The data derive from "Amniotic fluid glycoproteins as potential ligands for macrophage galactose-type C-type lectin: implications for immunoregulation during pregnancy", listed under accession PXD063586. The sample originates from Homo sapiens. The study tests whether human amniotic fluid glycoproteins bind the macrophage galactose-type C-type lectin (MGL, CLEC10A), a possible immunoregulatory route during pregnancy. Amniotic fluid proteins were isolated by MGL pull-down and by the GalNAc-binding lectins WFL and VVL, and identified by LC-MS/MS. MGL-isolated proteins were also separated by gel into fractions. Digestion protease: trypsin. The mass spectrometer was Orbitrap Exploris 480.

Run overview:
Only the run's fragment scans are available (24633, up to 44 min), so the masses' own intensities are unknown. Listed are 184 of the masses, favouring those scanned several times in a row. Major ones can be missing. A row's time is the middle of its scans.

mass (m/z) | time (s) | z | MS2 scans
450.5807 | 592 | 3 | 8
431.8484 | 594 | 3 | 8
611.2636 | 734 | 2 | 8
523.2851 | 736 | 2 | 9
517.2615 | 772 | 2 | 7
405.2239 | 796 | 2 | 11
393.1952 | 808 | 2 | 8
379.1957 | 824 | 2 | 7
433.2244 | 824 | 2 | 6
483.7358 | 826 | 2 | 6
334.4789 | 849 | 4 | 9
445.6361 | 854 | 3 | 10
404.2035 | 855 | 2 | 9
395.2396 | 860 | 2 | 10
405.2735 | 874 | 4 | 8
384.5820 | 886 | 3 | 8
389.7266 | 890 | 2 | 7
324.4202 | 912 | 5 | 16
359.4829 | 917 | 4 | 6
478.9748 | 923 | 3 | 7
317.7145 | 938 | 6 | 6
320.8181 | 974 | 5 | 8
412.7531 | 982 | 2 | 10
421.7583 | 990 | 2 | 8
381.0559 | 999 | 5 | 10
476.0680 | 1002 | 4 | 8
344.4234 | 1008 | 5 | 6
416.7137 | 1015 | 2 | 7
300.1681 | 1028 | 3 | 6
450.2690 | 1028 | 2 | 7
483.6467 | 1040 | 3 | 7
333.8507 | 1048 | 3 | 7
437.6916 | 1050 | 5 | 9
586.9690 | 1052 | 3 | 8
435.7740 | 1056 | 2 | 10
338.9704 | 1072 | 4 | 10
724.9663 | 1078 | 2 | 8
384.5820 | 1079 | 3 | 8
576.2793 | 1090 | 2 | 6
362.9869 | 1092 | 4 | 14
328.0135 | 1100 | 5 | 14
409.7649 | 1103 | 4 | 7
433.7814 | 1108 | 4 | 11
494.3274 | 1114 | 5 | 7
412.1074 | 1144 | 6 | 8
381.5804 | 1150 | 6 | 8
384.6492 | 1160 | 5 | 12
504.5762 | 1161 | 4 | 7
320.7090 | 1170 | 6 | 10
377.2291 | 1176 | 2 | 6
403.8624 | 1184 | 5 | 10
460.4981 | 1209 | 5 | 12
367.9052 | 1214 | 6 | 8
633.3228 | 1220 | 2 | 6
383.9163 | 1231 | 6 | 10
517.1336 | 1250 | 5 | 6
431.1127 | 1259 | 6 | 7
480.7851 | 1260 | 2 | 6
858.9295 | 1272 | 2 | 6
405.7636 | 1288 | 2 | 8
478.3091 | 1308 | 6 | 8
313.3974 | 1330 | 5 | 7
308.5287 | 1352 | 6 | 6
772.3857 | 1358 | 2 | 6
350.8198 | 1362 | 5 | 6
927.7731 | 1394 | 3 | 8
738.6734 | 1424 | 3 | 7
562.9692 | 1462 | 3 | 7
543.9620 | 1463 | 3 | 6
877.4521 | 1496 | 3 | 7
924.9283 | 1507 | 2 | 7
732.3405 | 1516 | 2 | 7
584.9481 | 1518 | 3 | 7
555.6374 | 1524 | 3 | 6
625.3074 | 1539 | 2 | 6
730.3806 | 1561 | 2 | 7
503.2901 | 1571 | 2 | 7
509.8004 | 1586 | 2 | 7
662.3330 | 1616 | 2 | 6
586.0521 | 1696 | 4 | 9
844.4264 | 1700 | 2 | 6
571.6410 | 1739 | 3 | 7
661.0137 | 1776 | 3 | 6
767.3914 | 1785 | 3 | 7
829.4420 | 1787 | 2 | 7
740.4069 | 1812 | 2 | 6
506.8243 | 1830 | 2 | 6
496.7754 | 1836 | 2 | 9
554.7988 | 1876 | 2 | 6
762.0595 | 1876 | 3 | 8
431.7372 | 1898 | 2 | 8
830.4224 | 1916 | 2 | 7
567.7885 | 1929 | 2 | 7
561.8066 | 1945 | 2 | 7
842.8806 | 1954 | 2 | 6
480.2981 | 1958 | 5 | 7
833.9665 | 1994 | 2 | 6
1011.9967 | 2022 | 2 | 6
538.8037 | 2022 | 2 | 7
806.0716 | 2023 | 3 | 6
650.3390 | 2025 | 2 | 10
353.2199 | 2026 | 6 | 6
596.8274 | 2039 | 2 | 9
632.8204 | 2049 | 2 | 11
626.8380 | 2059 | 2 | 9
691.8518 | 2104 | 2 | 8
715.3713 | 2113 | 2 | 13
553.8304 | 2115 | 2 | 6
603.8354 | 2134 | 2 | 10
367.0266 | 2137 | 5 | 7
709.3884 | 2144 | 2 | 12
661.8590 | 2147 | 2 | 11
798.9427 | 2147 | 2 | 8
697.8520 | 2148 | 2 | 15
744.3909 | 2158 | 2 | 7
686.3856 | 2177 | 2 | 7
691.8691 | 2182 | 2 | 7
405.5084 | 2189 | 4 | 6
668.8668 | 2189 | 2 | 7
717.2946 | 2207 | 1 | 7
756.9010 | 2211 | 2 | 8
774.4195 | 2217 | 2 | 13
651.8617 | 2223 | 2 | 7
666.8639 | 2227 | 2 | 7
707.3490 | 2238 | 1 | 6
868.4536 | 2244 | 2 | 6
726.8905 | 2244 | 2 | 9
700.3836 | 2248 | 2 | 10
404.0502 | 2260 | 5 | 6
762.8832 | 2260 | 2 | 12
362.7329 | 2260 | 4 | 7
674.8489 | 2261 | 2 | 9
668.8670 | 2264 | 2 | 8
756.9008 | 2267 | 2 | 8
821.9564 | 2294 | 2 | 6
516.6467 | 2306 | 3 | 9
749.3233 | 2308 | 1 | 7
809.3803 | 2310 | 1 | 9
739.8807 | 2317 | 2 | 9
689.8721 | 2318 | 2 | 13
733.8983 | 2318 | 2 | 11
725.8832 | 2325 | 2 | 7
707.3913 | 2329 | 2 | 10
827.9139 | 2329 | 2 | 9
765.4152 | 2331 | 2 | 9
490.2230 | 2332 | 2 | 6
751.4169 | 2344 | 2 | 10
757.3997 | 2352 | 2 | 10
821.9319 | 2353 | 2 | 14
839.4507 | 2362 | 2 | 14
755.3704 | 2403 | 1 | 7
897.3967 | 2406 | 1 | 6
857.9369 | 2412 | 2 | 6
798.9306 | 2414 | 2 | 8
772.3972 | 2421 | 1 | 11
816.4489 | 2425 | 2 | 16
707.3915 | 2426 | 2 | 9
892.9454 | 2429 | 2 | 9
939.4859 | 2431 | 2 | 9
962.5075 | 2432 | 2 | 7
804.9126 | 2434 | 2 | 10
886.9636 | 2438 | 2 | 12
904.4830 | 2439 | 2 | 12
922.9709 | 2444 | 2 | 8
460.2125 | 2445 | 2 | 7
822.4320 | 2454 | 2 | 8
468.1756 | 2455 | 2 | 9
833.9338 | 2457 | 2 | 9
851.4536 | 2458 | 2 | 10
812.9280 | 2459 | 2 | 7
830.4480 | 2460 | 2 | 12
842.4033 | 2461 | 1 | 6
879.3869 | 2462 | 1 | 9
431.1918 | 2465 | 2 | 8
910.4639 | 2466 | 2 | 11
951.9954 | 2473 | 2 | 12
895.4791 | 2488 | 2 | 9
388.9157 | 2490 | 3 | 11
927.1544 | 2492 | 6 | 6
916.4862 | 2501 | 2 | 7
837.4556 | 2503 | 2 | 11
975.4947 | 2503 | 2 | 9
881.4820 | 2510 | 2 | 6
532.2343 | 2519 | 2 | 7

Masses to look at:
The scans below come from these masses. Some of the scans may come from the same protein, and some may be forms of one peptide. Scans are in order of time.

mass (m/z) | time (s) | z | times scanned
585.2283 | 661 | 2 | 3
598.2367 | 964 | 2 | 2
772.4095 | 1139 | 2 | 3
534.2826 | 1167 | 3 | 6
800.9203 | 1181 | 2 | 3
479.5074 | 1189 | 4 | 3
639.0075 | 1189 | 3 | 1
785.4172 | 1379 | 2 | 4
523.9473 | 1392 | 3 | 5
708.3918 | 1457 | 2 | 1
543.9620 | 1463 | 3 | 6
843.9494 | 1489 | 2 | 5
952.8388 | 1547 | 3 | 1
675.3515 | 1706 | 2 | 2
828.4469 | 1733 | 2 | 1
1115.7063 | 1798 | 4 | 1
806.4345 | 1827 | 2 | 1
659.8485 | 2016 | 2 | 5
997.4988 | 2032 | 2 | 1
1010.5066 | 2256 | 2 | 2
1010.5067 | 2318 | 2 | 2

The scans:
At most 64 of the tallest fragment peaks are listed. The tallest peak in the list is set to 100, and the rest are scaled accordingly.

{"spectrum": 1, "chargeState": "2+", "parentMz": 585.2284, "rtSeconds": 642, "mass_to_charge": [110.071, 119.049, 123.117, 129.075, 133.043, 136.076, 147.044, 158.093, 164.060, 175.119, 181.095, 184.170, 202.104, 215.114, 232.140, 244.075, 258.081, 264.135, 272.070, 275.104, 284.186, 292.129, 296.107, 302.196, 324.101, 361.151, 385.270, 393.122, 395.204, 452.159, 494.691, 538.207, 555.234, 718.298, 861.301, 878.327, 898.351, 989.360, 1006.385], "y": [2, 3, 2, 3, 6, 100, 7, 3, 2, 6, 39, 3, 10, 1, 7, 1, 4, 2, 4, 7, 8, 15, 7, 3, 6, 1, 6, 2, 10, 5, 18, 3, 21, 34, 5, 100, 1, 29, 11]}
Ranking:
  YQC[Carbamidomethyl]YC[Carbamidomethyl]YGR: 99%
From: Fibronectin (FN1, P02751)
Interpreted peaks: 175.119 = y1; 232.140 = y2; 395.204 = y3; 555.234 = y4; 718.298 = y5; 878.327 = y6; 1006.385 = y7; 292.129 = b2; 452.159 = b3; 158.093 = y1-NH3; 215.114 = y2-NH3; 538.207 = y4-NH3; 861.301 = y6-NH3; 989.360 = y7-NH3; 275.104 = b2-NH3; 264.135 = a2; 296.107 = int C[Carbamidomethyl]Y-CO; 324.101 = int C[Carbamidomethyl]Y; 133.043 = C(cam) immonium; 136.076 = Y immonium

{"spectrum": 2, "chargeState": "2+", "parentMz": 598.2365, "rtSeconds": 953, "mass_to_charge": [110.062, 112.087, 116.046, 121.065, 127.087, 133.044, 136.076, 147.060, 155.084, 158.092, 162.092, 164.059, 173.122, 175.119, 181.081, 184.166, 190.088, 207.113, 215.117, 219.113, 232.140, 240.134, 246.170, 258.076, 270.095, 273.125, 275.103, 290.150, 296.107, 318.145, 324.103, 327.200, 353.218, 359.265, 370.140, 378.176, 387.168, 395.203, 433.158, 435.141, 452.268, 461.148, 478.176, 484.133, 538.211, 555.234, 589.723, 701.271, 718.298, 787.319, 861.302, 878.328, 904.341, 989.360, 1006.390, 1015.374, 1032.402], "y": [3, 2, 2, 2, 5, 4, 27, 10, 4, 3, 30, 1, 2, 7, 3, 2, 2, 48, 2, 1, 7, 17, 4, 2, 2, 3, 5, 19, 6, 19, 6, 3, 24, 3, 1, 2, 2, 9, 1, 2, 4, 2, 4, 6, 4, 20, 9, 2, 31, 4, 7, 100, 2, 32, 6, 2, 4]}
Against scan 1, the neutral mass is about 26.02 Da heavier. The peaks in common include scan 1's y1, y2, y3, y4, y5, y6 and y7. Shifted by that mass: that scan's b2 to 318.145, b3 to 478.176.
Ranking:
  [Delta:H(2)C(2)]-YQC[Carbamidomethyl]YC[Carbamidomethyl]YGR: 85%
From: Fibronectin (FN1, P02751)
Interpreted peaks: 175.119 = y1; 232.140 = y2; 395.203 = y3; 555.234 = y4; 718.298 = y5; 878.328 = y6; 1006.390 = y7; 190.088 = b1; 318.145 = b2; 478.176 = b3; 158.092 = y1-NH3; 215.117 = y2-NH3; 378.176 = y3-NH3; 538.211 = y4-NH3; 701.271 = y5-NH3; 861.302 = y6-NH3; 989.360 = y7-NH3; 461.148 = b3-NH3; 162.092 = a1; 290.150 = a2; 589.723 = parent-NH3++; 296.107 = int C[Carbamidomethyl]Y-CO; 324.103 = int C[Carbamidomethyl]Y; 484.133 = int C[Carbamidomethyl]YC[Carbamidomethyl]; 112.087 = R-NH3 immonium; 133.044 = C(cam) immonium; 136.076 = Y immonium

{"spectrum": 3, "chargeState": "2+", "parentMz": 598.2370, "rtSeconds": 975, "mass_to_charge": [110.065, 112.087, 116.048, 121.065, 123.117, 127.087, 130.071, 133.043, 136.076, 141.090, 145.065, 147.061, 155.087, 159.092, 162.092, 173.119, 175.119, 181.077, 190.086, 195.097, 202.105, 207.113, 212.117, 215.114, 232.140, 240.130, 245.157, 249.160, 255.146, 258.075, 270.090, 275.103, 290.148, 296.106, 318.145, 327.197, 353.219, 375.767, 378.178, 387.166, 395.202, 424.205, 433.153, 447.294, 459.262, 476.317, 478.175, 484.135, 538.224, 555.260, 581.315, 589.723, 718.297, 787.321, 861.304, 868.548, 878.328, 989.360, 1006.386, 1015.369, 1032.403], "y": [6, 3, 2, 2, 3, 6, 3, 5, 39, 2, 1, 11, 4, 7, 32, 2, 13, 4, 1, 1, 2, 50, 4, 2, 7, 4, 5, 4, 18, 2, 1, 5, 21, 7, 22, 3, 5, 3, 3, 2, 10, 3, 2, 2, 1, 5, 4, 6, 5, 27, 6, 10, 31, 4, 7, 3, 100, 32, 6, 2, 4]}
The same precursor as scan 2 and at about the same time. Recurring here: that scan's b2, b3, y1, y2, y3, y5, y6 and y7.
Ranking:
  [Delta:H(2)C(2)]-YQC[Carbamidomethyl]YC[Carbamidomethyl]YGR: 90%
From: Fibronectin (FN1, P02751)
Interpreted peaks: 175.119 = y1; 232.140 = y2; 395.202 = y3; 718.297 = y5; 878.328 = y6; 1006.386 = y7; 190.086 = b1; 318.145 = b2; 478.175 = b3; 215.114 = y2-NH3; 378.178 = y3-NH3; 861.304 = y6-NH3; 989.360 = y7-NH3; 162.092 = a1; 290.148 = a2; 589.723 = parent-NH3++; 484.135 = int C[Carbamidomethyl]YC[Carbamidomethyl]; 112.087 = R-NH3 immonium; 133.043 = C(cam) immonium; 136.076 = Y immonium

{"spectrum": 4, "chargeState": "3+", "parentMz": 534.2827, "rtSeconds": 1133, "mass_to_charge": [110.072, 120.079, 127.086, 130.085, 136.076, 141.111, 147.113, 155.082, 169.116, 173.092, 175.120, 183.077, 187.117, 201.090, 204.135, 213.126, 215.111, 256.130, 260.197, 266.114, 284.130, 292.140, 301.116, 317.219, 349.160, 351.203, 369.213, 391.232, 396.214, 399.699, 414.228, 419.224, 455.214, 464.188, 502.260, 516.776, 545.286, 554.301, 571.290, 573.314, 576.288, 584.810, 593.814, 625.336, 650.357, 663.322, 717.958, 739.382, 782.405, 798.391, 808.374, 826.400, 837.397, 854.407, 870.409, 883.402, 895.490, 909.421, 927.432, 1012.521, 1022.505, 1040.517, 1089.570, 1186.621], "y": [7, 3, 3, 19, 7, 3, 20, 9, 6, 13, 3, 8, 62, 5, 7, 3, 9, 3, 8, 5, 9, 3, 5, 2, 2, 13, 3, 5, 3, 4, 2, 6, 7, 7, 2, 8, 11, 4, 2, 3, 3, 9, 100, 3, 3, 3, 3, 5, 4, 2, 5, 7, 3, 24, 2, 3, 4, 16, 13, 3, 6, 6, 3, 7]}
Ranking: no peptide assigned

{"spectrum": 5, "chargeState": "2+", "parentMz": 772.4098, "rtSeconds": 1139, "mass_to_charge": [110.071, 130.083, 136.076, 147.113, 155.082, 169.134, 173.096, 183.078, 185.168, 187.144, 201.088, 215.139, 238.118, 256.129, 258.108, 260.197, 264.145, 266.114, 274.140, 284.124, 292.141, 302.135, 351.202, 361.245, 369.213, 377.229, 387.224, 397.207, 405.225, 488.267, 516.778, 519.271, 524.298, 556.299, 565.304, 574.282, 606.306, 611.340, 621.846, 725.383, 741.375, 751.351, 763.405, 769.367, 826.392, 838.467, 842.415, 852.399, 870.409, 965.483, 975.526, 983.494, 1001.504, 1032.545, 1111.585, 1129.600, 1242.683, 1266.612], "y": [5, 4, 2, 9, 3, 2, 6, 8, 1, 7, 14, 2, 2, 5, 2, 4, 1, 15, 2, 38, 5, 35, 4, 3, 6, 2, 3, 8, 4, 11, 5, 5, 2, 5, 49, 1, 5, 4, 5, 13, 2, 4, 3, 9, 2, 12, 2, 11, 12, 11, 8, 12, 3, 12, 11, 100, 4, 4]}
Ranking:
  EATIPGHLNSYTIK: 99%
From: Fibronectin (FN1, P02751)
Interpreted peaks: 147.113 = y1; 260.197 = y2; 361.245 = y3; 611.340 = y5; 725.383 = y6; 838.467 = y7; 975.526 = y8; 488.267 = y8++; 1032.545 = y9; 516.778 = y9++; 1129.600 = y10; 565.304 = y10++; 1242.683 = y11; 621.846 = y11++; 201.088 = b2; 302.135 = b3; 1111.585 = y10-H2O; 556.299 = y10-H2O++; 183.078 = b2-H2O; 284.124 = b3-H2O; 397.207 = b4-H2O; 1266.612 = b12-H2O; 274.140 = a3; 763.405 = parent-H2O++; 155.082 = int PG; 187.144 = int TI-CO; 215.139 = int TI; 292.141 = int PGH; 369.213 = int TIPG; 405.225 = int IPGH; 519.271 = int PGHLN; 110.071 = H immonium; 136.076 = Y immonium

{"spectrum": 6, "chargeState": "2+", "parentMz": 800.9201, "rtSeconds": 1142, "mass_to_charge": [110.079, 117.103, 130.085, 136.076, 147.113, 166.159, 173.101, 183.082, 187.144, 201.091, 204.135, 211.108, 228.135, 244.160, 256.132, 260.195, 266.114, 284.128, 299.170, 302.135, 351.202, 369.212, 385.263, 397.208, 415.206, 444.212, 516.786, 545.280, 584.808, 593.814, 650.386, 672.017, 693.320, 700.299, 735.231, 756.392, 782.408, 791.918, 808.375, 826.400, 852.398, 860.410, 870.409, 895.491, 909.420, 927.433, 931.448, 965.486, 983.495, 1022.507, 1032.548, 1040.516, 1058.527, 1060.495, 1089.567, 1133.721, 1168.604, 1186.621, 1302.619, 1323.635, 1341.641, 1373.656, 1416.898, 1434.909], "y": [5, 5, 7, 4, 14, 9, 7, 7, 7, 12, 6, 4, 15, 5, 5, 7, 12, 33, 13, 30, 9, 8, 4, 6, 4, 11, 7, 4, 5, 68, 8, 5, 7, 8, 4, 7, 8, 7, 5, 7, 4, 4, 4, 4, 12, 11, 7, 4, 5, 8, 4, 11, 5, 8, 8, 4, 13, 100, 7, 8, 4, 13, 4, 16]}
Ranking: unidentified

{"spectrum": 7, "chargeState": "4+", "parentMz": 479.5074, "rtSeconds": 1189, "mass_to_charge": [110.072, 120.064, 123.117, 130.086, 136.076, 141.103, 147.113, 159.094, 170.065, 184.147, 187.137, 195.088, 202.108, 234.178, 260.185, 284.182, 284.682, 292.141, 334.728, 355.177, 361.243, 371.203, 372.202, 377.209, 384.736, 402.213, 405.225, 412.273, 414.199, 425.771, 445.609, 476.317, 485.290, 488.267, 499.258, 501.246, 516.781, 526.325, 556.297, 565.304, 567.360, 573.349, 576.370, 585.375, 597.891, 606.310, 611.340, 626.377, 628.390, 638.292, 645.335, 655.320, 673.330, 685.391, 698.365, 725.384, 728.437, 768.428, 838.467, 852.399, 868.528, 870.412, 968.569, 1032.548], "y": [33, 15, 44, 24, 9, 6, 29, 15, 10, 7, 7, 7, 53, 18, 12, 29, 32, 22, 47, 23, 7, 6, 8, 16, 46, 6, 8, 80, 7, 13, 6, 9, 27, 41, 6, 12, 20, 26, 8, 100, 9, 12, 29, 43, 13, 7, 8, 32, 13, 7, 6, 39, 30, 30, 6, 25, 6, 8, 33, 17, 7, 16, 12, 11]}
Ranking:
  [Carbamidomethyl]-WKEATIPGHLNSYTIK: 40%
  WK[Carbamidomethyl]EATIPGHLNSYTIK: 35%
From: Fibronectin (FN1, P02751), if the peptide is right
Interpreted peaks under the best match: 147.113 = y1; 361.243 = y3; 611.340 = y5; 725.384 = y6; 838.467 = y7; 488.267 = y8++; 1032.548 = y9; 516.781 = y9++; 565.304 = y10++; 377.209 = y10+++; 372.202 = b2; 501.246 = b3; 673.330 = b5; 130.086 = y1-NH3; 556.297 = y10-H2O++; 355.177 = b2-NH3; 655.320 = b5-H2O; 645.335 = a5; 292.141 = int PGH; 405.225 = int IPGH; 110.072 = H immonium; 136.076 = Y immonium; 159.094 = W immonium

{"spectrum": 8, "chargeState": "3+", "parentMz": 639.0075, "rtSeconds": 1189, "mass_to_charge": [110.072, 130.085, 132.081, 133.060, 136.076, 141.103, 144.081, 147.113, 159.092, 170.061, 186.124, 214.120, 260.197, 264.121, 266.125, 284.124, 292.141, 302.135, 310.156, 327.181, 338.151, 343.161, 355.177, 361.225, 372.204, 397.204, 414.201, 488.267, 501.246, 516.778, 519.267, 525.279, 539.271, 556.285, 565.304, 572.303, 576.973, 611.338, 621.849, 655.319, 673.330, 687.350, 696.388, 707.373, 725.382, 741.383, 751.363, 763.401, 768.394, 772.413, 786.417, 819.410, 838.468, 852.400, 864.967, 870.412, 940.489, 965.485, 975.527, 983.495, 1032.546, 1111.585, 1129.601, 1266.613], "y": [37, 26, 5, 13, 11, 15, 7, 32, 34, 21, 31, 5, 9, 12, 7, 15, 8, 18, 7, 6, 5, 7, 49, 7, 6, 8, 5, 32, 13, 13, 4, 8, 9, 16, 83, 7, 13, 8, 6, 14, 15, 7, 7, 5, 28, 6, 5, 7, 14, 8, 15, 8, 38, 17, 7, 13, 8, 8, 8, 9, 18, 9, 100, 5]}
Against scan 5, this peptide measures about 371.20 Da heavier. Shared peaks include that scan's y7, y8, y8++, y9, y9++, y10, y10++ and y11++. Moved by the same mass: that scan's b3 to 673.330 (b5 here).
Ranking:
  WK[Carbamidomethyl]EATIPGHLNSYTIK: 85%
  [Carbamidomethyl]-WKEATIPGHLNSYTIK: 5%
From: Fibronectin (FN1, P02751)
Interpreted peaks under the best match: 147.113 = y1; 260.197 = y2; 611.338 = y5; 725.382 = y6; 838.468 = y7; 975.527 = y8; 488.267 = y8++; 1032.546 = y9; 516.778 = y9++; 1129.601 = y10; 565.304 = y10++; 621.849 = y11++; 772.413 = y14++; 864.967 = y15++; 372.204 = b2; 501.246 = b3; 673.330 = b5; 786.417 = b6; 940.489 = b8; 130.085 = y1-NH3; 707.373 = y6-H2O; 1111.585 = y10-H2O; 763.401 = y14-H2O++; 355.177 = b2-NH3; 655.319 = b5-H2O; 687.350 = b12-H2O++; 819.410 = b14-H2O++; 284.124 = int EAT-H2O; 292.141 = int PGH; 302.135 = int EAT; 519.267 = int PGHLN; 110.072 = H immonium; 136.076 = Y immonium; 159.092 = W immonium

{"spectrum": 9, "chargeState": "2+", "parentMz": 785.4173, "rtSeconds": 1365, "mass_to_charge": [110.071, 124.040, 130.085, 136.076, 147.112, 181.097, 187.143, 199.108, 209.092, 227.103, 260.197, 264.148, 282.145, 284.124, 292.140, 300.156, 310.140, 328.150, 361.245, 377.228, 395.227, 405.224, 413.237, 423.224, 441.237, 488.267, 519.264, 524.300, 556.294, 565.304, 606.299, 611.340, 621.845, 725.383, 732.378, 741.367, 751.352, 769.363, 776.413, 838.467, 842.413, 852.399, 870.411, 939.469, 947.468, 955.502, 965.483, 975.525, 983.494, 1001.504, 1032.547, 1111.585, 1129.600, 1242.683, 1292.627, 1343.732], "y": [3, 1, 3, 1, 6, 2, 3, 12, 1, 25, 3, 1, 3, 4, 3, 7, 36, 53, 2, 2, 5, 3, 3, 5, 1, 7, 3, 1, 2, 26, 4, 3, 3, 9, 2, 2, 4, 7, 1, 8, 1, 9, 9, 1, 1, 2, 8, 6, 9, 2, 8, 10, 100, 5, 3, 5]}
Against scan 5, this peptide measures about 26.01 Da heavier. Recurring here: scan 5's y7, y8, y8++, y9, y10, y10++, y11 and y11++. Moved by the same mass: that scan's b2 to 227.103, b3 to 328.150.
Ranking:
  [Delta:H(2)C(2)]-EATIPGHLNSYTIK: 85%
From: Fibronectin (FN1, P02751)
Interpreted peaks: 147.112 = y1; 260.197 = y2; 361.245 = y3; 611.340 = y5; 725.383 = y6; 838.467 = y7; 975.525 = y8; 488.267 = y8++; 1032.547 = y9; 1129.600 = y10; 565.304 = y10++; 1242.683 = y11; 621.845 = y11++; 1343.732 = y12; 227.103 = b2; 328.150 = b3; 441.237 = b4; 130.085 = y1-NH3; 1111.585 = y10-H2O; 556.294 = y10-H2O++; 209.092 = b2-H2O; 310.140 = b3-H2O; 1292.627 = b12-H2O; 199.108 = a2; 300.156 = a3; 413.237 = a4; 776.413 = parent-H2O++; 292.140 = int PGH; 405.224 = int IPGH; 519.264 = int PGHLN; 606.299 = int PGHLNS; 110.071 = H immonium; 136.076 = Y immonium

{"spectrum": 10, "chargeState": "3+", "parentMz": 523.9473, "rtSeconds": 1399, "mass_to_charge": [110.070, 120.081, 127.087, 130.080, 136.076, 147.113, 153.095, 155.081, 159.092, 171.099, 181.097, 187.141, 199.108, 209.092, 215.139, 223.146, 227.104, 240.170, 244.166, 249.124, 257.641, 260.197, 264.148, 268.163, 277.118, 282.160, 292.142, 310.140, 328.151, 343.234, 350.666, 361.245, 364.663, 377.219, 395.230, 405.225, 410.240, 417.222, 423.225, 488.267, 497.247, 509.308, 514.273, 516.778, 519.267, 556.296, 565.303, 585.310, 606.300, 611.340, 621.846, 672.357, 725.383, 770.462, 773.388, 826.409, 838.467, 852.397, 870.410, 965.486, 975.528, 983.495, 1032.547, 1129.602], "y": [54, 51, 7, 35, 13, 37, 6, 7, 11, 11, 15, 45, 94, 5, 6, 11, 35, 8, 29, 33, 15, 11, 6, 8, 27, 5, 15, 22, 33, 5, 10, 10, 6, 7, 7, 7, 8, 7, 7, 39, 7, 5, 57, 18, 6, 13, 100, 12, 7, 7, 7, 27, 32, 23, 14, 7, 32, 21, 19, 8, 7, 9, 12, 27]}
The same neutral mass as scan 9, in a different charge state. The peaks in common include scan 9's y6, y7, y8, y8++, y9, y10, y10++ and y11++.
Ranking:
  [Delta:H(2)C(2)]-EATIPGHLNSYTIK: 85%
From: Fibronectin (FN1, P02751)
Interpreted peaks: 147.113 = y1; 260.197 = y2; 361.245 = y3; 611.340 = y5; 725.383 = y6; 838.467 = y7; 975.528 = y8; 488.267 = y8++; 1032.547 = y9; 516.778 = y9++; 1129.602 = y10; 565.303 = y10++; 621.846 = y11++; 227.104 = b2; 328.151 = b3; 343.234 = y3-H2O; 556.296 = y10-H2O++; 209.092 = b2-H2O; 310.140 = b3-H2O; 199.108 = a2; 127.087 = int PG-CO; 155.081 = int PG; 215.139 = int TI; 268.163 = int IPG; 292.142 = int PGH; 405.225 = int IPGH; 519.267 = int PGHLN; 606.300 = int PGHLNS; 110.070 = H immonium; 136.076 = Y immonium

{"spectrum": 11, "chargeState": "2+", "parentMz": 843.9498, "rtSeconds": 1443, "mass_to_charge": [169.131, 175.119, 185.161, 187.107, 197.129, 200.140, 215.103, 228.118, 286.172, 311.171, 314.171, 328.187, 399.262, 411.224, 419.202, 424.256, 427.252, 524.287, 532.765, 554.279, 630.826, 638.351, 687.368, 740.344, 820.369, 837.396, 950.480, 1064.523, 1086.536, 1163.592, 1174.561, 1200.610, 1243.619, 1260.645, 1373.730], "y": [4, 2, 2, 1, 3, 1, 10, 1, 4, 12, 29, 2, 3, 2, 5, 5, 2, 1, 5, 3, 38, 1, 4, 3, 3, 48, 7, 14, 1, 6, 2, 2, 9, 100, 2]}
Ranking:
  VDVIPVNLPGEH[Carbamidomethyl]GQR: 70%
From: Fibronectin (FN1, P02751), if the peptide is right
Interpreted peaks: 175.119 = y1; 554.279 = y4; 740.344 = y6; 837.396 = y7; 419.202 = y7++; 950.480 = y8; 1064.523 = y9; 532.765 = y9++; 1163.592 = y10; 1260.645 = y11; 630.826 = y11++; 1373.730 = y12; 687.368 = y12++; 215.103 = b2; 314.171 = b3; 427.252 = b4; 820.369 = y7-NH3; 1243.619 = y11-NH3; 187.107 = a2; 286.172 = a3; 399.262 = a4; 197.129 = int PV; 311.171 = int PVN; 328.187 = int DVI; 424.256 = int IPVN

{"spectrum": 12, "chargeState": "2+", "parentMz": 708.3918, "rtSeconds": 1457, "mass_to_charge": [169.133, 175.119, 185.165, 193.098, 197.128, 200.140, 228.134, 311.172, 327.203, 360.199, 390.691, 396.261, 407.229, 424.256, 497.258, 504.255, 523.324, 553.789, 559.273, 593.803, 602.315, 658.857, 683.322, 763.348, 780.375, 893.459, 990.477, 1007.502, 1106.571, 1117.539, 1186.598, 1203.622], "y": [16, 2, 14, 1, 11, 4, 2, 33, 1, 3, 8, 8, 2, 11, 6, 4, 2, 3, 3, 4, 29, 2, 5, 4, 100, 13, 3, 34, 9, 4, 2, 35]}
Ranking:
  VIPVNLPGEHGQR: 99%
From: Fibronectin (FN1, P02751)
Interpreted peaks: 175.119 = y1; 360.199 = y3; 497.258 = y4; 683.322 = y6; 780.375 = y7; 390.691 = y7++; 893.459 = y8; 1007.502 = y9; 504.255 = y9++; 1106.571 = y10; 553.789 = y10++; 1203.622 = y11; 602.315 = y11++; 658.857 = y12++; 523.324 = b5; 763.348 = y7-NH3; 990.477 = y9-NH3; 1186.598 = y11-NH3; 593.803 = y11-NH3++; 185.165 = a2; 169.133 = int PV-CO; 197.128 = int PV; 200.140 = int NL-CO; 228.134 = int NL; 311.172 = int PVN; 327.203 = int VNL; 424.256 = int IPVN

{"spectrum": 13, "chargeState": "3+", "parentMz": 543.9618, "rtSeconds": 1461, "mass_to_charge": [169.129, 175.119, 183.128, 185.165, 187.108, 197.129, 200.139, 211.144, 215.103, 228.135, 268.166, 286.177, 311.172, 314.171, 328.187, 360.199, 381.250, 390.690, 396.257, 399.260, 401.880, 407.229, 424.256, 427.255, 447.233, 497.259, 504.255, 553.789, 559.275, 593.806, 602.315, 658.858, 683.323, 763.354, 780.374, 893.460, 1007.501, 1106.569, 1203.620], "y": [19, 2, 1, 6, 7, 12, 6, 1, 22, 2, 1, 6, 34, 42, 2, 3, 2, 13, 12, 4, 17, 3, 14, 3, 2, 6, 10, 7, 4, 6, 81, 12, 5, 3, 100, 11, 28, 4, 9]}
Compared with scan 12, the neutral mass is about 214.09 Da heavier. The peaks in common include scan 12's y8, y9, y9++, y10, y10++, y11, y11++ and y12++.
Ranking:
  VDVIPVNLPGEHGQR: 99%
From: Fibronectin (FN1, P02751)
Interpreted peaks: 175.119 = y1; 360.199 = y3; 497.259 = y4; 683.323 = y6; 780.374 = y7; 390.690 = y7++; 893.460 = y8; 447.233 = y8++; 1007.501 = y9; 504.255 = y9++; 1106.569 = y10; 553.789 = y10++; 1203.620 = y11; 602.315 = y11++; 658.858 = y12++; 215.103 = b2; 314.171 = b3; 427.255 = b4; 763.354 = y7-NH3; 593.806 = y11-NH3++; 187.108 = a2; 286.177 = a3; 399.260 = a4; 197.129 = int PV; 200.139 = int NL-CO; 211.144 = int IP; 228.135 = int NL; 268.166 = int LPG; 311.172 = int PVN; 328.187 = int DVI; 424.256 = int IPVN

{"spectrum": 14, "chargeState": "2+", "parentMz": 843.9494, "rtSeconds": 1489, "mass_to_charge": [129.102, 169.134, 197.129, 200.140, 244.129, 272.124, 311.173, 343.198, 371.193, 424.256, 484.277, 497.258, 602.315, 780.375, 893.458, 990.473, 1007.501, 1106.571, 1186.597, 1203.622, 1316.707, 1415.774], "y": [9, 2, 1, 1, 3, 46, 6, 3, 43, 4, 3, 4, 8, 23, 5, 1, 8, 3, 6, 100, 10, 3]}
Against scan 13, this peptide measures about 57.02 Da heavier. Recurring here: that scan's y4, y7, y8, y9, y10, y11 and y11++. Moved by the same mass: scan 13's b2 to 272.124, b3 to 371.193, b4 to 484.277.
Ranking:
  [Carbamidomethyl]-VDVIPVNLPGEHGQR: 60%
  VD[Carbamidomethyl]VIPVNLPGEHGQR: 10%
From: Fibronectin (FN1, P02751), if the peptide is right
Interpreted peaks under the best match: 497.258 = y4; 780.375 = y7; 893.458 = y8; 1007.501 = y9; 1106.571 = y10; 1203.622 = y11; 602.315 = y11++; 1316.707 = y12; 1415.774 = y13; 272.124 = b2; 371.193 = b3; 484.277 = b4; 990.473 = y9-NH3; 1186.597 = y11-NH3; 129.102 = a1; 244.129 = a2; 343.198 = a3; 169.134 = int PV-CO; 197.129 = int PV; 311.173 = int PVN; 424.256 = int IPVN

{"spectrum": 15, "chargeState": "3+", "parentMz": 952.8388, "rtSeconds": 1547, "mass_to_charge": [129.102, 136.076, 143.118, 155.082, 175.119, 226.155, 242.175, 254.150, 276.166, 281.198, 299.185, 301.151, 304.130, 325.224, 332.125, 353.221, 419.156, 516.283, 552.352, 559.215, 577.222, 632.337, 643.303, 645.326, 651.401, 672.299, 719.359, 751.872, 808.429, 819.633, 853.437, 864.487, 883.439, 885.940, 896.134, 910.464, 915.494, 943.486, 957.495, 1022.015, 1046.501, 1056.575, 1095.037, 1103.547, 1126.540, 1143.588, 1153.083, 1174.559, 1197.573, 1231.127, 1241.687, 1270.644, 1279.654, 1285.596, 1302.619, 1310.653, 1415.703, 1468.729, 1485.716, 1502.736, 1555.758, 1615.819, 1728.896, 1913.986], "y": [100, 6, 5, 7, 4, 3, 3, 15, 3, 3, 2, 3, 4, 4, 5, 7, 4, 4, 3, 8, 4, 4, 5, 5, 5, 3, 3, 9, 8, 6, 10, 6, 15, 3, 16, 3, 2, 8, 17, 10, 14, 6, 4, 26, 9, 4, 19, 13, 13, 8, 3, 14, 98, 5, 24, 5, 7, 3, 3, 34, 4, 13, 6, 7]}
Ranking:
  GLKPGVVYEGQLISIQQYGH[Carbamidomethyl]QEVTR: 70%
From: Fibronectin (FN1, P02751), if the peptide is right
Interpreted peaks: 175.119 = y1; 276.166 = y2; 632.337 = y5; 883.439 = y7; 1046.501 = y8; 1174.559 = y9; 1302.619 = y10; 1415.703 = y11; 1502.736 = y12; 751.872 = y12++; 1615.819 = y13; 1728.896 = y14; 1913.986 = y16; 957.495 = y16++; 1022.015 = y17++; 1103.547 = y18++; 1153.083 = y19++; 1231.127 = y21++; 1279.654 = y22++; 853.437 = y22+++; 896.134 = y23+++; 552.352 = b6; 1241.687 = b12; 1285.596 = y10-NH3; 643.303 = y10-NH3++; 1485.716 = y12-NH3; 1095.037 = y18-NH3++; 1270.644 = y22-H2O++; 281.198 = b3-H2O; 143.118 = a2; 155.082 = int PG; 226.155 = int KP; 254.150 = int PGV; 353.221 = int PGVV; 516.283 = int PGVVY; 645.326 = int PGVVYE; 136.076 = Y immonium

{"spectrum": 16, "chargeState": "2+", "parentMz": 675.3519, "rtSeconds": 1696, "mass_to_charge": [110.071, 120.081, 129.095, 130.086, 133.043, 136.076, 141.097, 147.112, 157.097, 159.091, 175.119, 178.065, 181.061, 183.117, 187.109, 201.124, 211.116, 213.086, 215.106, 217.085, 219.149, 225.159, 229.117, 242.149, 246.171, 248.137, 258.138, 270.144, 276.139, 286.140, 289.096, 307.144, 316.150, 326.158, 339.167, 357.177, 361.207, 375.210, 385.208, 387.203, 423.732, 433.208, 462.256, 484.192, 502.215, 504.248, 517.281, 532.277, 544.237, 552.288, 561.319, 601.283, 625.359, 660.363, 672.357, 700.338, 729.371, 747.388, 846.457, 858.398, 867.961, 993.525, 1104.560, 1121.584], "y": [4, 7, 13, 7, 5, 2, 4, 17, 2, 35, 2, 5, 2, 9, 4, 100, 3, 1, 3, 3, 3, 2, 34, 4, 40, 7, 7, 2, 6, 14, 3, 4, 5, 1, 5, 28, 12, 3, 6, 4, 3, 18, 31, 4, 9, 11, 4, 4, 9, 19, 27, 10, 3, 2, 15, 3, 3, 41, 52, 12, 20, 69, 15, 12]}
Ranking:
  DLQFVE[Carbamidomethyl]VTDVK: 90%
From: Fibronectin (FN1, P02751)
Interpreted peaks: 147.112 = y1; 361.207 = y3; 462.256 = y4; 561.319 = y5; 747.388 = y6; 846.457 = y7; 423.732 = y7++; 993.525 = y8; 1121.584 = y9; 229.117 = b2; 357.177 = b3; 504.248 = b4; 130.086 = y1-NH3; 729.371 = y6-H2O; 1104.560 = y9-NH3; 552.288 = y9-H2O++; 339.167 = b3-H2O; 201.124 = a2; 242.149 = int LQ; 286.140 = int VE[Carbamidomethyl]; 316.150 = int VTD; 385.208 = int VE[Carbamidomethyl]V; 433.208 = int FVE[Carbamidomethyl]; 502.215 = int E[Carbamidomethyl]VTD; 532.277 = int FVE[Carbamidomethyl]V; 120.081 = F immonium

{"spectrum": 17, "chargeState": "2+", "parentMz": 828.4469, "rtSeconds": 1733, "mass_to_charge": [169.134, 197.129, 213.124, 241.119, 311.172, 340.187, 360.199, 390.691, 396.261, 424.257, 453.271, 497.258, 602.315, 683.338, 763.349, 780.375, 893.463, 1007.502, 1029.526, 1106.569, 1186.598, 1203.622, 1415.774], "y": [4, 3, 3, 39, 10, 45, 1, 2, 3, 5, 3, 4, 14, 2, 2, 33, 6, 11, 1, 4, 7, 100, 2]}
Compared with scan 13, the neutral mass is about 26.02 Da heavier. Shared peaks include scan 13's y4, y7, y7++, y8, y9, y10, y11 and y11++. Shifted by that mass: that scan's b2 to 241.119, b3 to 340.187, b4 to 453.271.
Ranking:
  [Delta:H(2)C(2)]-VDVIPVNLPGEHGQR: 85%
From: Fibronectin (FN1, P02751)
Interpreted peaks: 360.199 = y3; 497.258 = y4; 780.375 = y7; 390.691 = y7++; 893.463 = y8; 1007.502 = y9; 1106.569 = y10; 1203.622 = y11; 602.315 = y11++; 1415.774 = y13; 241.119 = b2; 340.187 = b3; 453.271 = b4; 763.349 = y7-NH3; 1186.598 = y11-NH3; 213.124 = a2; 169.134 = int PV-CO; 197.129 = int PV; 311.172 = int PVN; 424.257 = int IPVN

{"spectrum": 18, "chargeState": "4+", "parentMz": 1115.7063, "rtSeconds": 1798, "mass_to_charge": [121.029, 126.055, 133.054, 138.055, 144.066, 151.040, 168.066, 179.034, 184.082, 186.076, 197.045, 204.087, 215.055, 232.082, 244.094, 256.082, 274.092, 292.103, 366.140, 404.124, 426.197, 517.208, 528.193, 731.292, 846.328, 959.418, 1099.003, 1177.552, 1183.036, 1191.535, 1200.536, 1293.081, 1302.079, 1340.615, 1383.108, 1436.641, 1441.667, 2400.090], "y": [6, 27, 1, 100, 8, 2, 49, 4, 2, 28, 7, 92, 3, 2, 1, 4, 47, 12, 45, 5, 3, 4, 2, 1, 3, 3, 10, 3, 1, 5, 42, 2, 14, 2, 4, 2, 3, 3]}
Ranking:
  DQC[Carbamidomethyl]IVDDITYNVNDTFHK, glycosylated (about 2263 Da of glycan, composition uncertain): 90%
From: Fibronectin (FN1, P02751)
Interpreted peaks: 244.094 = b2; 404.124 = b3; 517.208 = b4; 731.292 = b6; 846.328 = b7; 959.418 = b8; 1436.641 = b12; 138.055 = HexNAc fragment oxonium; 144.066 = HexNAc fragment oxonium; 168.066 = HexNAc-2H2O oxonium; 186.076 = HexNAc-H2O oxonium; 204.087 = HexNAc oxonium; 274.092 = NeuAc-H2O oxonium; 292.103 = NeuAc oxonium; 366.140 = HexHexNAc oxonium; 528.193 = Hex2HexNAc oxonium; 1099.003 = Y0++; 1200.536 = Y1++; 1302.079 = Y2++; 1383.108 = Y3++; 2400.090 = Y1

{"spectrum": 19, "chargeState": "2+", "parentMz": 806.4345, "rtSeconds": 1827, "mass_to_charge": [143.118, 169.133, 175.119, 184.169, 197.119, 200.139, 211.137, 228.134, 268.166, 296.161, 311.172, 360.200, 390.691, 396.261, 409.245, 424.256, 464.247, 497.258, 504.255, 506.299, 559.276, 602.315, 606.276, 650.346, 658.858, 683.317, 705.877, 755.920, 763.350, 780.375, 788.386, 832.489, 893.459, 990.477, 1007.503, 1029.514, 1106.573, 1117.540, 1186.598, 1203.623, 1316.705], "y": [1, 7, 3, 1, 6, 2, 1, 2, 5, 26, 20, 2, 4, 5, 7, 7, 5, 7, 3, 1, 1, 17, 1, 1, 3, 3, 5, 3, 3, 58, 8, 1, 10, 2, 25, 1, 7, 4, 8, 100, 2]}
Compared with scan 13, this peptide measures about 18.01 Da lighter. The peaks in common include scan 13's y7++, y8, y9, y9++, y10, y11, y11++ and y12++. Moved by the same mass: scan 13's b3 to 296.161, b4 to 409.245.
Ranking:
  VD[Dehydrated]VIPVNLPGEHGQR: 85%
From: Fibronectin (FN1, P02751)
Interpreted peaks: 175.119 = y1; 360.200 = y3; 497.258 = y4; 683.317 = y6; 780.375 = y7; 390.691 = y7++; 893.459 = y8; 1007.503 = y9; 504.255 = y9++; 1106.573 = y10; 1203.623 = y11; 602.315 = y11++; 1316.705 = y12; 658.858 = y12++; 296.161 = b3; 409.245 = b4; 506.299 = b5; 832.489 = b8; 763.350 = y7-NH3; 990.477 = y9-NH3; 1186.598 = y11-NH3; 650.346 = y12-NH3++; 268.166 = a3; 200.139 = int NL-CO; 228.134 = int NL; 311.172 = int PVN; 424.256 = int IPVN

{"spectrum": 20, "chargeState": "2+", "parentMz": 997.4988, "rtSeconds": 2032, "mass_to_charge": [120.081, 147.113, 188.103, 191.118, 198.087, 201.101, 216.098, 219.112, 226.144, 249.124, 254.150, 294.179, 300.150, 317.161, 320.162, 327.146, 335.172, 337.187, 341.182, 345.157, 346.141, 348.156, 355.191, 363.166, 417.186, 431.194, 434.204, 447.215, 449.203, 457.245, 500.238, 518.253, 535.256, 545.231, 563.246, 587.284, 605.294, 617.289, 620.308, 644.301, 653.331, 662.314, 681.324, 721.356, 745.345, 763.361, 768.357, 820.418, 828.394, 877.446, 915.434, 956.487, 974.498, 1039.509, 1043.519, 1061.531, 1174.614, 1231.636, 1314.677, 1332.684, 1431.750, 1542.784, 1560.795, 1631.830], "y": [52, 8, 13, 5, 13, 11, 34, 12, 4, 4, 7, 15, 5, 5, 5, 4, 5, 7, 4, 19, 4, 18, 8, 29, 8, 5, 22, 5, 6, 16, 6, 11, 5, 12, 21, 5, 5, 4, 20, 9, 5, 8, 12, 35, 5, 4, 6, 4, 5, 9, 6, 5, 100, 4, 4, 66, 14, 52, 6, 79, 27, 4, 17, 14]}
Ranking:
  NTFAEVTGLSPGVTYYFK: 99%
From: Fibronectin (FN1, P02751)
Interpreted peaks: 147.113 = y1; 294.179 = y2; 457.245 = y3; 620.308 = y4; 721.356 = y5; 820.418 = y6; 877.446 = y7; 974.498 = y8; 1061.531 = y9; 1174.614 = y10; 1231.636 = y11; 1332.684 = y12; 1431.750 = y13; 1560.795 = y14; 1631.830 = y15; 216.098 = b2; 363.166 = b3; 434.204 = b4; 563.246 = b5; 662.314 = b6; 763.361 = b7; 956.487 = y8-H2O; 1043.519 = y9-H2O; 1314.677 = y12-H2O; 1542.784 = y14-H2O; 198.087 = b2-H2O; 345.157 = b3-H2O; 346.141 = b3-NH3; 545.231 = b5-H2O; 644.301 = b6-H2O; 745.345 = b7-H2O; 188.103 = a2; 335.172 = a3; 191.118 = int FA-CO; 219.112 = int FA; 249.124 = int TF; 254.150 = int PGV; 320.162 = int TFA; 341.182 = int SPGV; 348.156 = int FAE; 449.203 = int TFAE; 681.324 = int PGVTYY; 120.081 = F immonium

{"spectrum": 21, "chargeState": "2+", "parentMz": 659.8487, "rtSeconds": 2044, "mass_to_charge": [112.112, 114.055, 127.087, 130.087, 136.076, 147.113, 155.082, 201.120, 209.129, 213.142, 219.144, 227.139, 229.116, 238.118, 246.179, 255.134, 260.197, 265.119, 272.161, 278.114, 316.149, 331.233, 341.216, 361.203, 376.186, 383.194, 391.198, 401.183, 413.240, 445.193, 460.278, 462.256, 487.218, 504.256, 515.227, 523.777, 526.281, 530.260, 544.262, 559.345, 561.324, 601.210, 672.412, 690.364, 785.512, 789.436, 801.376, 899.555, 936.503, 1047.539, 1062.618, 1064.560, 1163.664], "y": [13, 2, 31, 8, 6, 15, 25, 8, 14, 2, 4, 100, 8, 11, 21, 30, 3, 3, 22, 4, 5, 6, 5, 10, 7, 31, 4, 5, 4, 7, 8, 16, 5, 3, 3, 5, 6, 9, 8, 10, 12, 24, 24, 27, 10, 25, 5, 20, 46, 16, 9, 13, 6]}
Relative to scan 16, this peptide measures about 31.01 Da lighter. Shared peaks include scan 16's y1, y3, y4 and y5.
Ranking:
  [Delta:H(2)C(2)]-DLQFVEVTDVK: 85%
From: Fibronectin (FN1, P02751)
Interpreted peaks: 147.113 = y1; 246.179 = y2; 361.203 = y3; 462.256 = y4; 561.324 = y5; 690.364 = y6; 789.436 = y7; 936.503 = y8; 1064.560 = y9; 255.134 = b2; 383.194 = b3; 530.260 = b4; 130.087 = y1-NH3; 272.161 = y5-H2O++; 1047.539 = y9-NH3; 523.777 = y9-H2O++; 114.055 = a1; 227.139 = a2; 316.149 = int VTD; 376.186 = int FVE; 445.193 = int EVTD

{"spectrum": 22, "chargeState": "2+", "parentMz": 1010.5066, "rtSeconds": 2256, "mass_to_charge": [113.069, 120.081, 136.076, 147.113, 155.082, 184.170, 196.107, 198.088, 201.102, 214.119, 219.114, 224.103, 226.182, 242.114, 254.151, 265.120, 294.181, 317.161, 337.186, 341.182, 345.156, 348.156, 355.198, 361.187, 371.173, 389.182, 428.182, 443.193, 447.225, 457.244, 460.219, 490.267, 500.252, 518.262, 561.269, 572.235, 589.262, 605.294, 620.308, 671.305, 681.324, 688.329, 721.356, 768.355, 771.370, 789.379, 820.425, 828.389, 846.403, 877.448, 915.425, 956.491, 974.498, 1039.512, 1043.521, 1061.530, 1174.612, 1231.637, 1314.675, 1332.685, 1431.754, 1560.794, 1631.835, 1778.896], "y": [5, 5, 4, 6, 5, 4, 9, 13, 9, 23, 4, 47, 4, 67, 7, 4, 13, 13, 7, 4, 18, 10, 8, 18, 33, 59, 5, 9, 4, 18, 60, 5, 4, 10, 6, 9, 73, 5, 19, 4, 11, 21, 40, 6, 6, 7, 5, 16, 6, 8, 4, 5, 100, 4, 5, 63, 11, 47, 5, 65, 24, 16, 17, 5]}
Against scan 20, this peptide measures about 26.02 Da heavier. Shared peaks include scan 20's y8, y9, y10, y11, y12, y13, y14 and y15. Shifted by that mass: that scan's b2 to 242.114, b3 to 389.182, b4 to 460.219, b5 to 589.262, b6 to 688.329.
Ranking:
  [Delta:H(2)C(2)]-NTFAEVTGLSPGVTYYFK: 85%
From: Fibronectin (FN1, P02751)
Interpreted peaks: 147.113 = y1; 294.181 = y2; 457.244 = y3; 620.308 = y4; 721.356 = y5; 820.425 = y6; 877.448 = y7; 974.498 = y8; 1061.530 = y9; 1174.612 = y10; 1231.637 = y11; 1332.685 = y12; 1431.754 = y13; 1560.794 = y14; 1631.835 = y15; 1778.896 = y16; 242.114 = b2; 389.182 = b3; 460.219 = b4; 589.262 = b5; 688.329 = b6; 789.379 = b7; 846.403 = b8; 956.491 = y8-H2O; 1043.521 = y9-H2O; 1314.675 = y12-H2O; 224.103 = b2-H2O; 371.173 = b3-H2O; 443.193 = b4-NH3; 572.235 = b5-NH3; 671.305 = b6-NH3; 771.370 = b7-H2O; 828.389 = b8-H2O; 113.069 = a1; 214.119 = a2; 361.187 = a3; 561.269 = a5; 155.082 = int PG; 219.114 = int FA; 254.151 = int PGV; 265.120 = int TY; 341.182 = int SPGV; 348.156 = int FAE; 355.198 = int GLSP; 428.182 = int TYY; 447.225 = int FAEV; 518.262 = int PGVTY; 681.324 = int PGVTYY; 120.081 = F immonium; 136.076 = Y immonium

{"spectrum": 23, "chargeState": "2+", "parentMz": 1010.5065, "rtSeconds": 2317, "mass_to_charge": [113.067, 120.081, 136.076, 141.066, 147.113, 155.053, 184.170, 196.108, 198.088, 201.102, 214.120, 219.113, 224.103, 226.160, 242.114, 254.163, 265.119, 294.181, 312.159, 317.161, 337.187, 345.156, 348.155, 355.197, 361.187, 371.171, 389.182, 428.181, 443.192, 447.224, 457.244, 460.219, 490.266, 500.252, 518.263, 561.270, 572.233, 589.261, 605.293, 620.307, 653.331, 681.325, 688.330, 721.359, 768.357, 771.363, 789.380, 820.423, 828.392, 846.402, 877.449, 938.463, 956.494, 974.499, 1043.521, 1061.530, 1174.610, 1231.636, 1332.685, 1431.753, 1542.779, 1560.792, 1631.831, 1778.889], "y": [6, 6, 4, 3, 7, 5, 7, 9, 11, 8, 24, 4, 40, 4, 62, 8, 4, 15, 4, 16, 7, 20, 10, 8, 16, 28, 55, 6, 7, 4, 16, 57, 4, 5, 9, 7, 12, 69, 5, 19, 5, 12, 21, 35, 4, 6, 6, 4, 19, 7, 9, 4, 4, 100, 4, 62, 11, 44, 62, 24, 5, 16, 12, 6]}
The same precursor as scan 22. Shared peaks include scan 22's y9, y10, y11, y12, y13, y14, y15 and y16.
Ranking:
  [Delta:H(2)C(2)]-NTFAEVTGLSPGVTYYFK: 90%
From: Fibronectin (FN1, P02751)
Interpreted peaks: 147.113 = y1; 294.181 = y2; 457.244 = y3; 620.307 = y4; 721.359 = y5; 820.423 = y6; 877.449 = y7; 974.499 = y8; 1061.530 = y9; 1174.610 = y10; 1231.636 = y11; 1332.685 = y12; 1431.753 = y13; 1560.792 = y14; 1631.831 = y15; 1778.889 = y16; 141.066 = b1; 242.114 = b2; 389.182 = b3; 460.219 = b4; 589.261 = b5; 688.330 = b6; 789.380 = b7; 846.402 = b8; 956.494 = y8-H2O; 1043.521 = y9-H2O; 1542.779 = y14-H2O; 224.103 = b2-H2O; 371.171 = b3-H2O; 443.192 = b4-NH3; 572.233 = b5-NH3; 771.363 = b7-H2O; 828.392 = b8-H2O; 214.120 = a2; 361.187 = a3; 561.270 = a5; 219.113 = int FA; 265.119 = int TY; 348.155 = int FAE; 355.197 = int GLSP; 428.181 = int TYY; 447.224 = int FAEV; 518.263 = int PGVTY; 681.325 = int PGVTYY; 120.081 = F immonium; 136.076 = Y immonium

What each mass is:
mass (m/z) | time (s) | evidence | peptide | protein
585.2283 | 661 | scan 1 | YQC[Carbamidomethyl]YC[Carbamidomethyl]YGR | FN1
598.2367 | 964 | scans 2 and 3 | [Delta:H(2)C(2)]-YQC[Carbamidomethyl]YC[Carbamidomethyl]YGR | FN1
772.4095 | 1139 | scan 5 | EATIPGHLNSYTIK | FN1
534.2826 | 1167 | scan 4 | no label | -
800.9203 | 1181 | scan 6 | no label | -
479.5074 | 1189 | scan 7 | [Carbamidomethyl]-WKEATIPGHLNSYTIK (only a guess) | FN1, if the peptide is right
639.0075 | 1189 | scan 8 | WK[Carbamidomethyl]EATIPGHLNSYTIK (site uncertain) | FN1
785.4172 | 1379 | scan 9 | [Delta:H(2)C(2)]-EATIPGHLNSYTIK | FN1
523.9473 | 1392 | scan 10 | [Delta:H(2)C(2)]-EATIPGHLNSYTIK | FN1
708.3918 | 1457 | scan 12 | VIPVNLPGEHGQR | FN1
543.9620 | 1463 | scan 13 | VDVIPVNLPGEHGQR | FN1
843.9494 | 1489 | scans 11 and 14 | VDVIPVNLPGEH[Carbamidomethyl]GQR (uncertain) | FN1, if the peptide is right
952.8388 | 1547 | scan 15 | GLKPGVVYEGQLISIQQYGH[Carbamidomethyl]QEVTR (uncertain) | FN1, if the peptide is right
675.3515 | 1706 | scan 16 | DLQFVE[Carbamidomethyl]VTDVK | FN1
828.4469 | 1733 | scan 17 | [Delta:H(2)C(2)]-VDVIPVNLPGEHGQR | FN1
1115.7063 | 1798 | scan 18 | DQC[Carbamidomethyl]IVDDITYNVNDTFHK, glycosylated (about 2263 Da of glycan, composition uncertain) | FN1
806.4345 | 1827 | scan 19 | VD[Dehydrated]VIPVNLPGEHGQR | FN1
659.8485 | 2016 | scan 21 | [Delta:H(2)C(2)]-DLQFVEVTDVK | FN1
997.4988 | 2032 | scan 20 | NTFAEVTGLSPGVTYYFK | FN1
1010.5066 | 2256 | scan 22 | [Delta:H(2)C(2)]-NTFAEVTGLSPGVTYYFK | FN1
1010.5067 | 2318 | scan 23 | [Delta:H(2)C(2)]-NTFAEVTGLSPGVTYYFK | FN1

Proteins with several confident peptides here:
- Scans 1, 2, 3, 5, 8, 9, 10, 12, 13, 16, 17, 18, 19, 20, 21, 22 and 23: 8 peptides of Fibronectin (FN1, P02751). These scans cover residues 516-533, 585-592, 654-669, 912-922, 939-953 and 959-976 of its 2477 residues. Scans 7, 11, 14 and 15 may belong here too.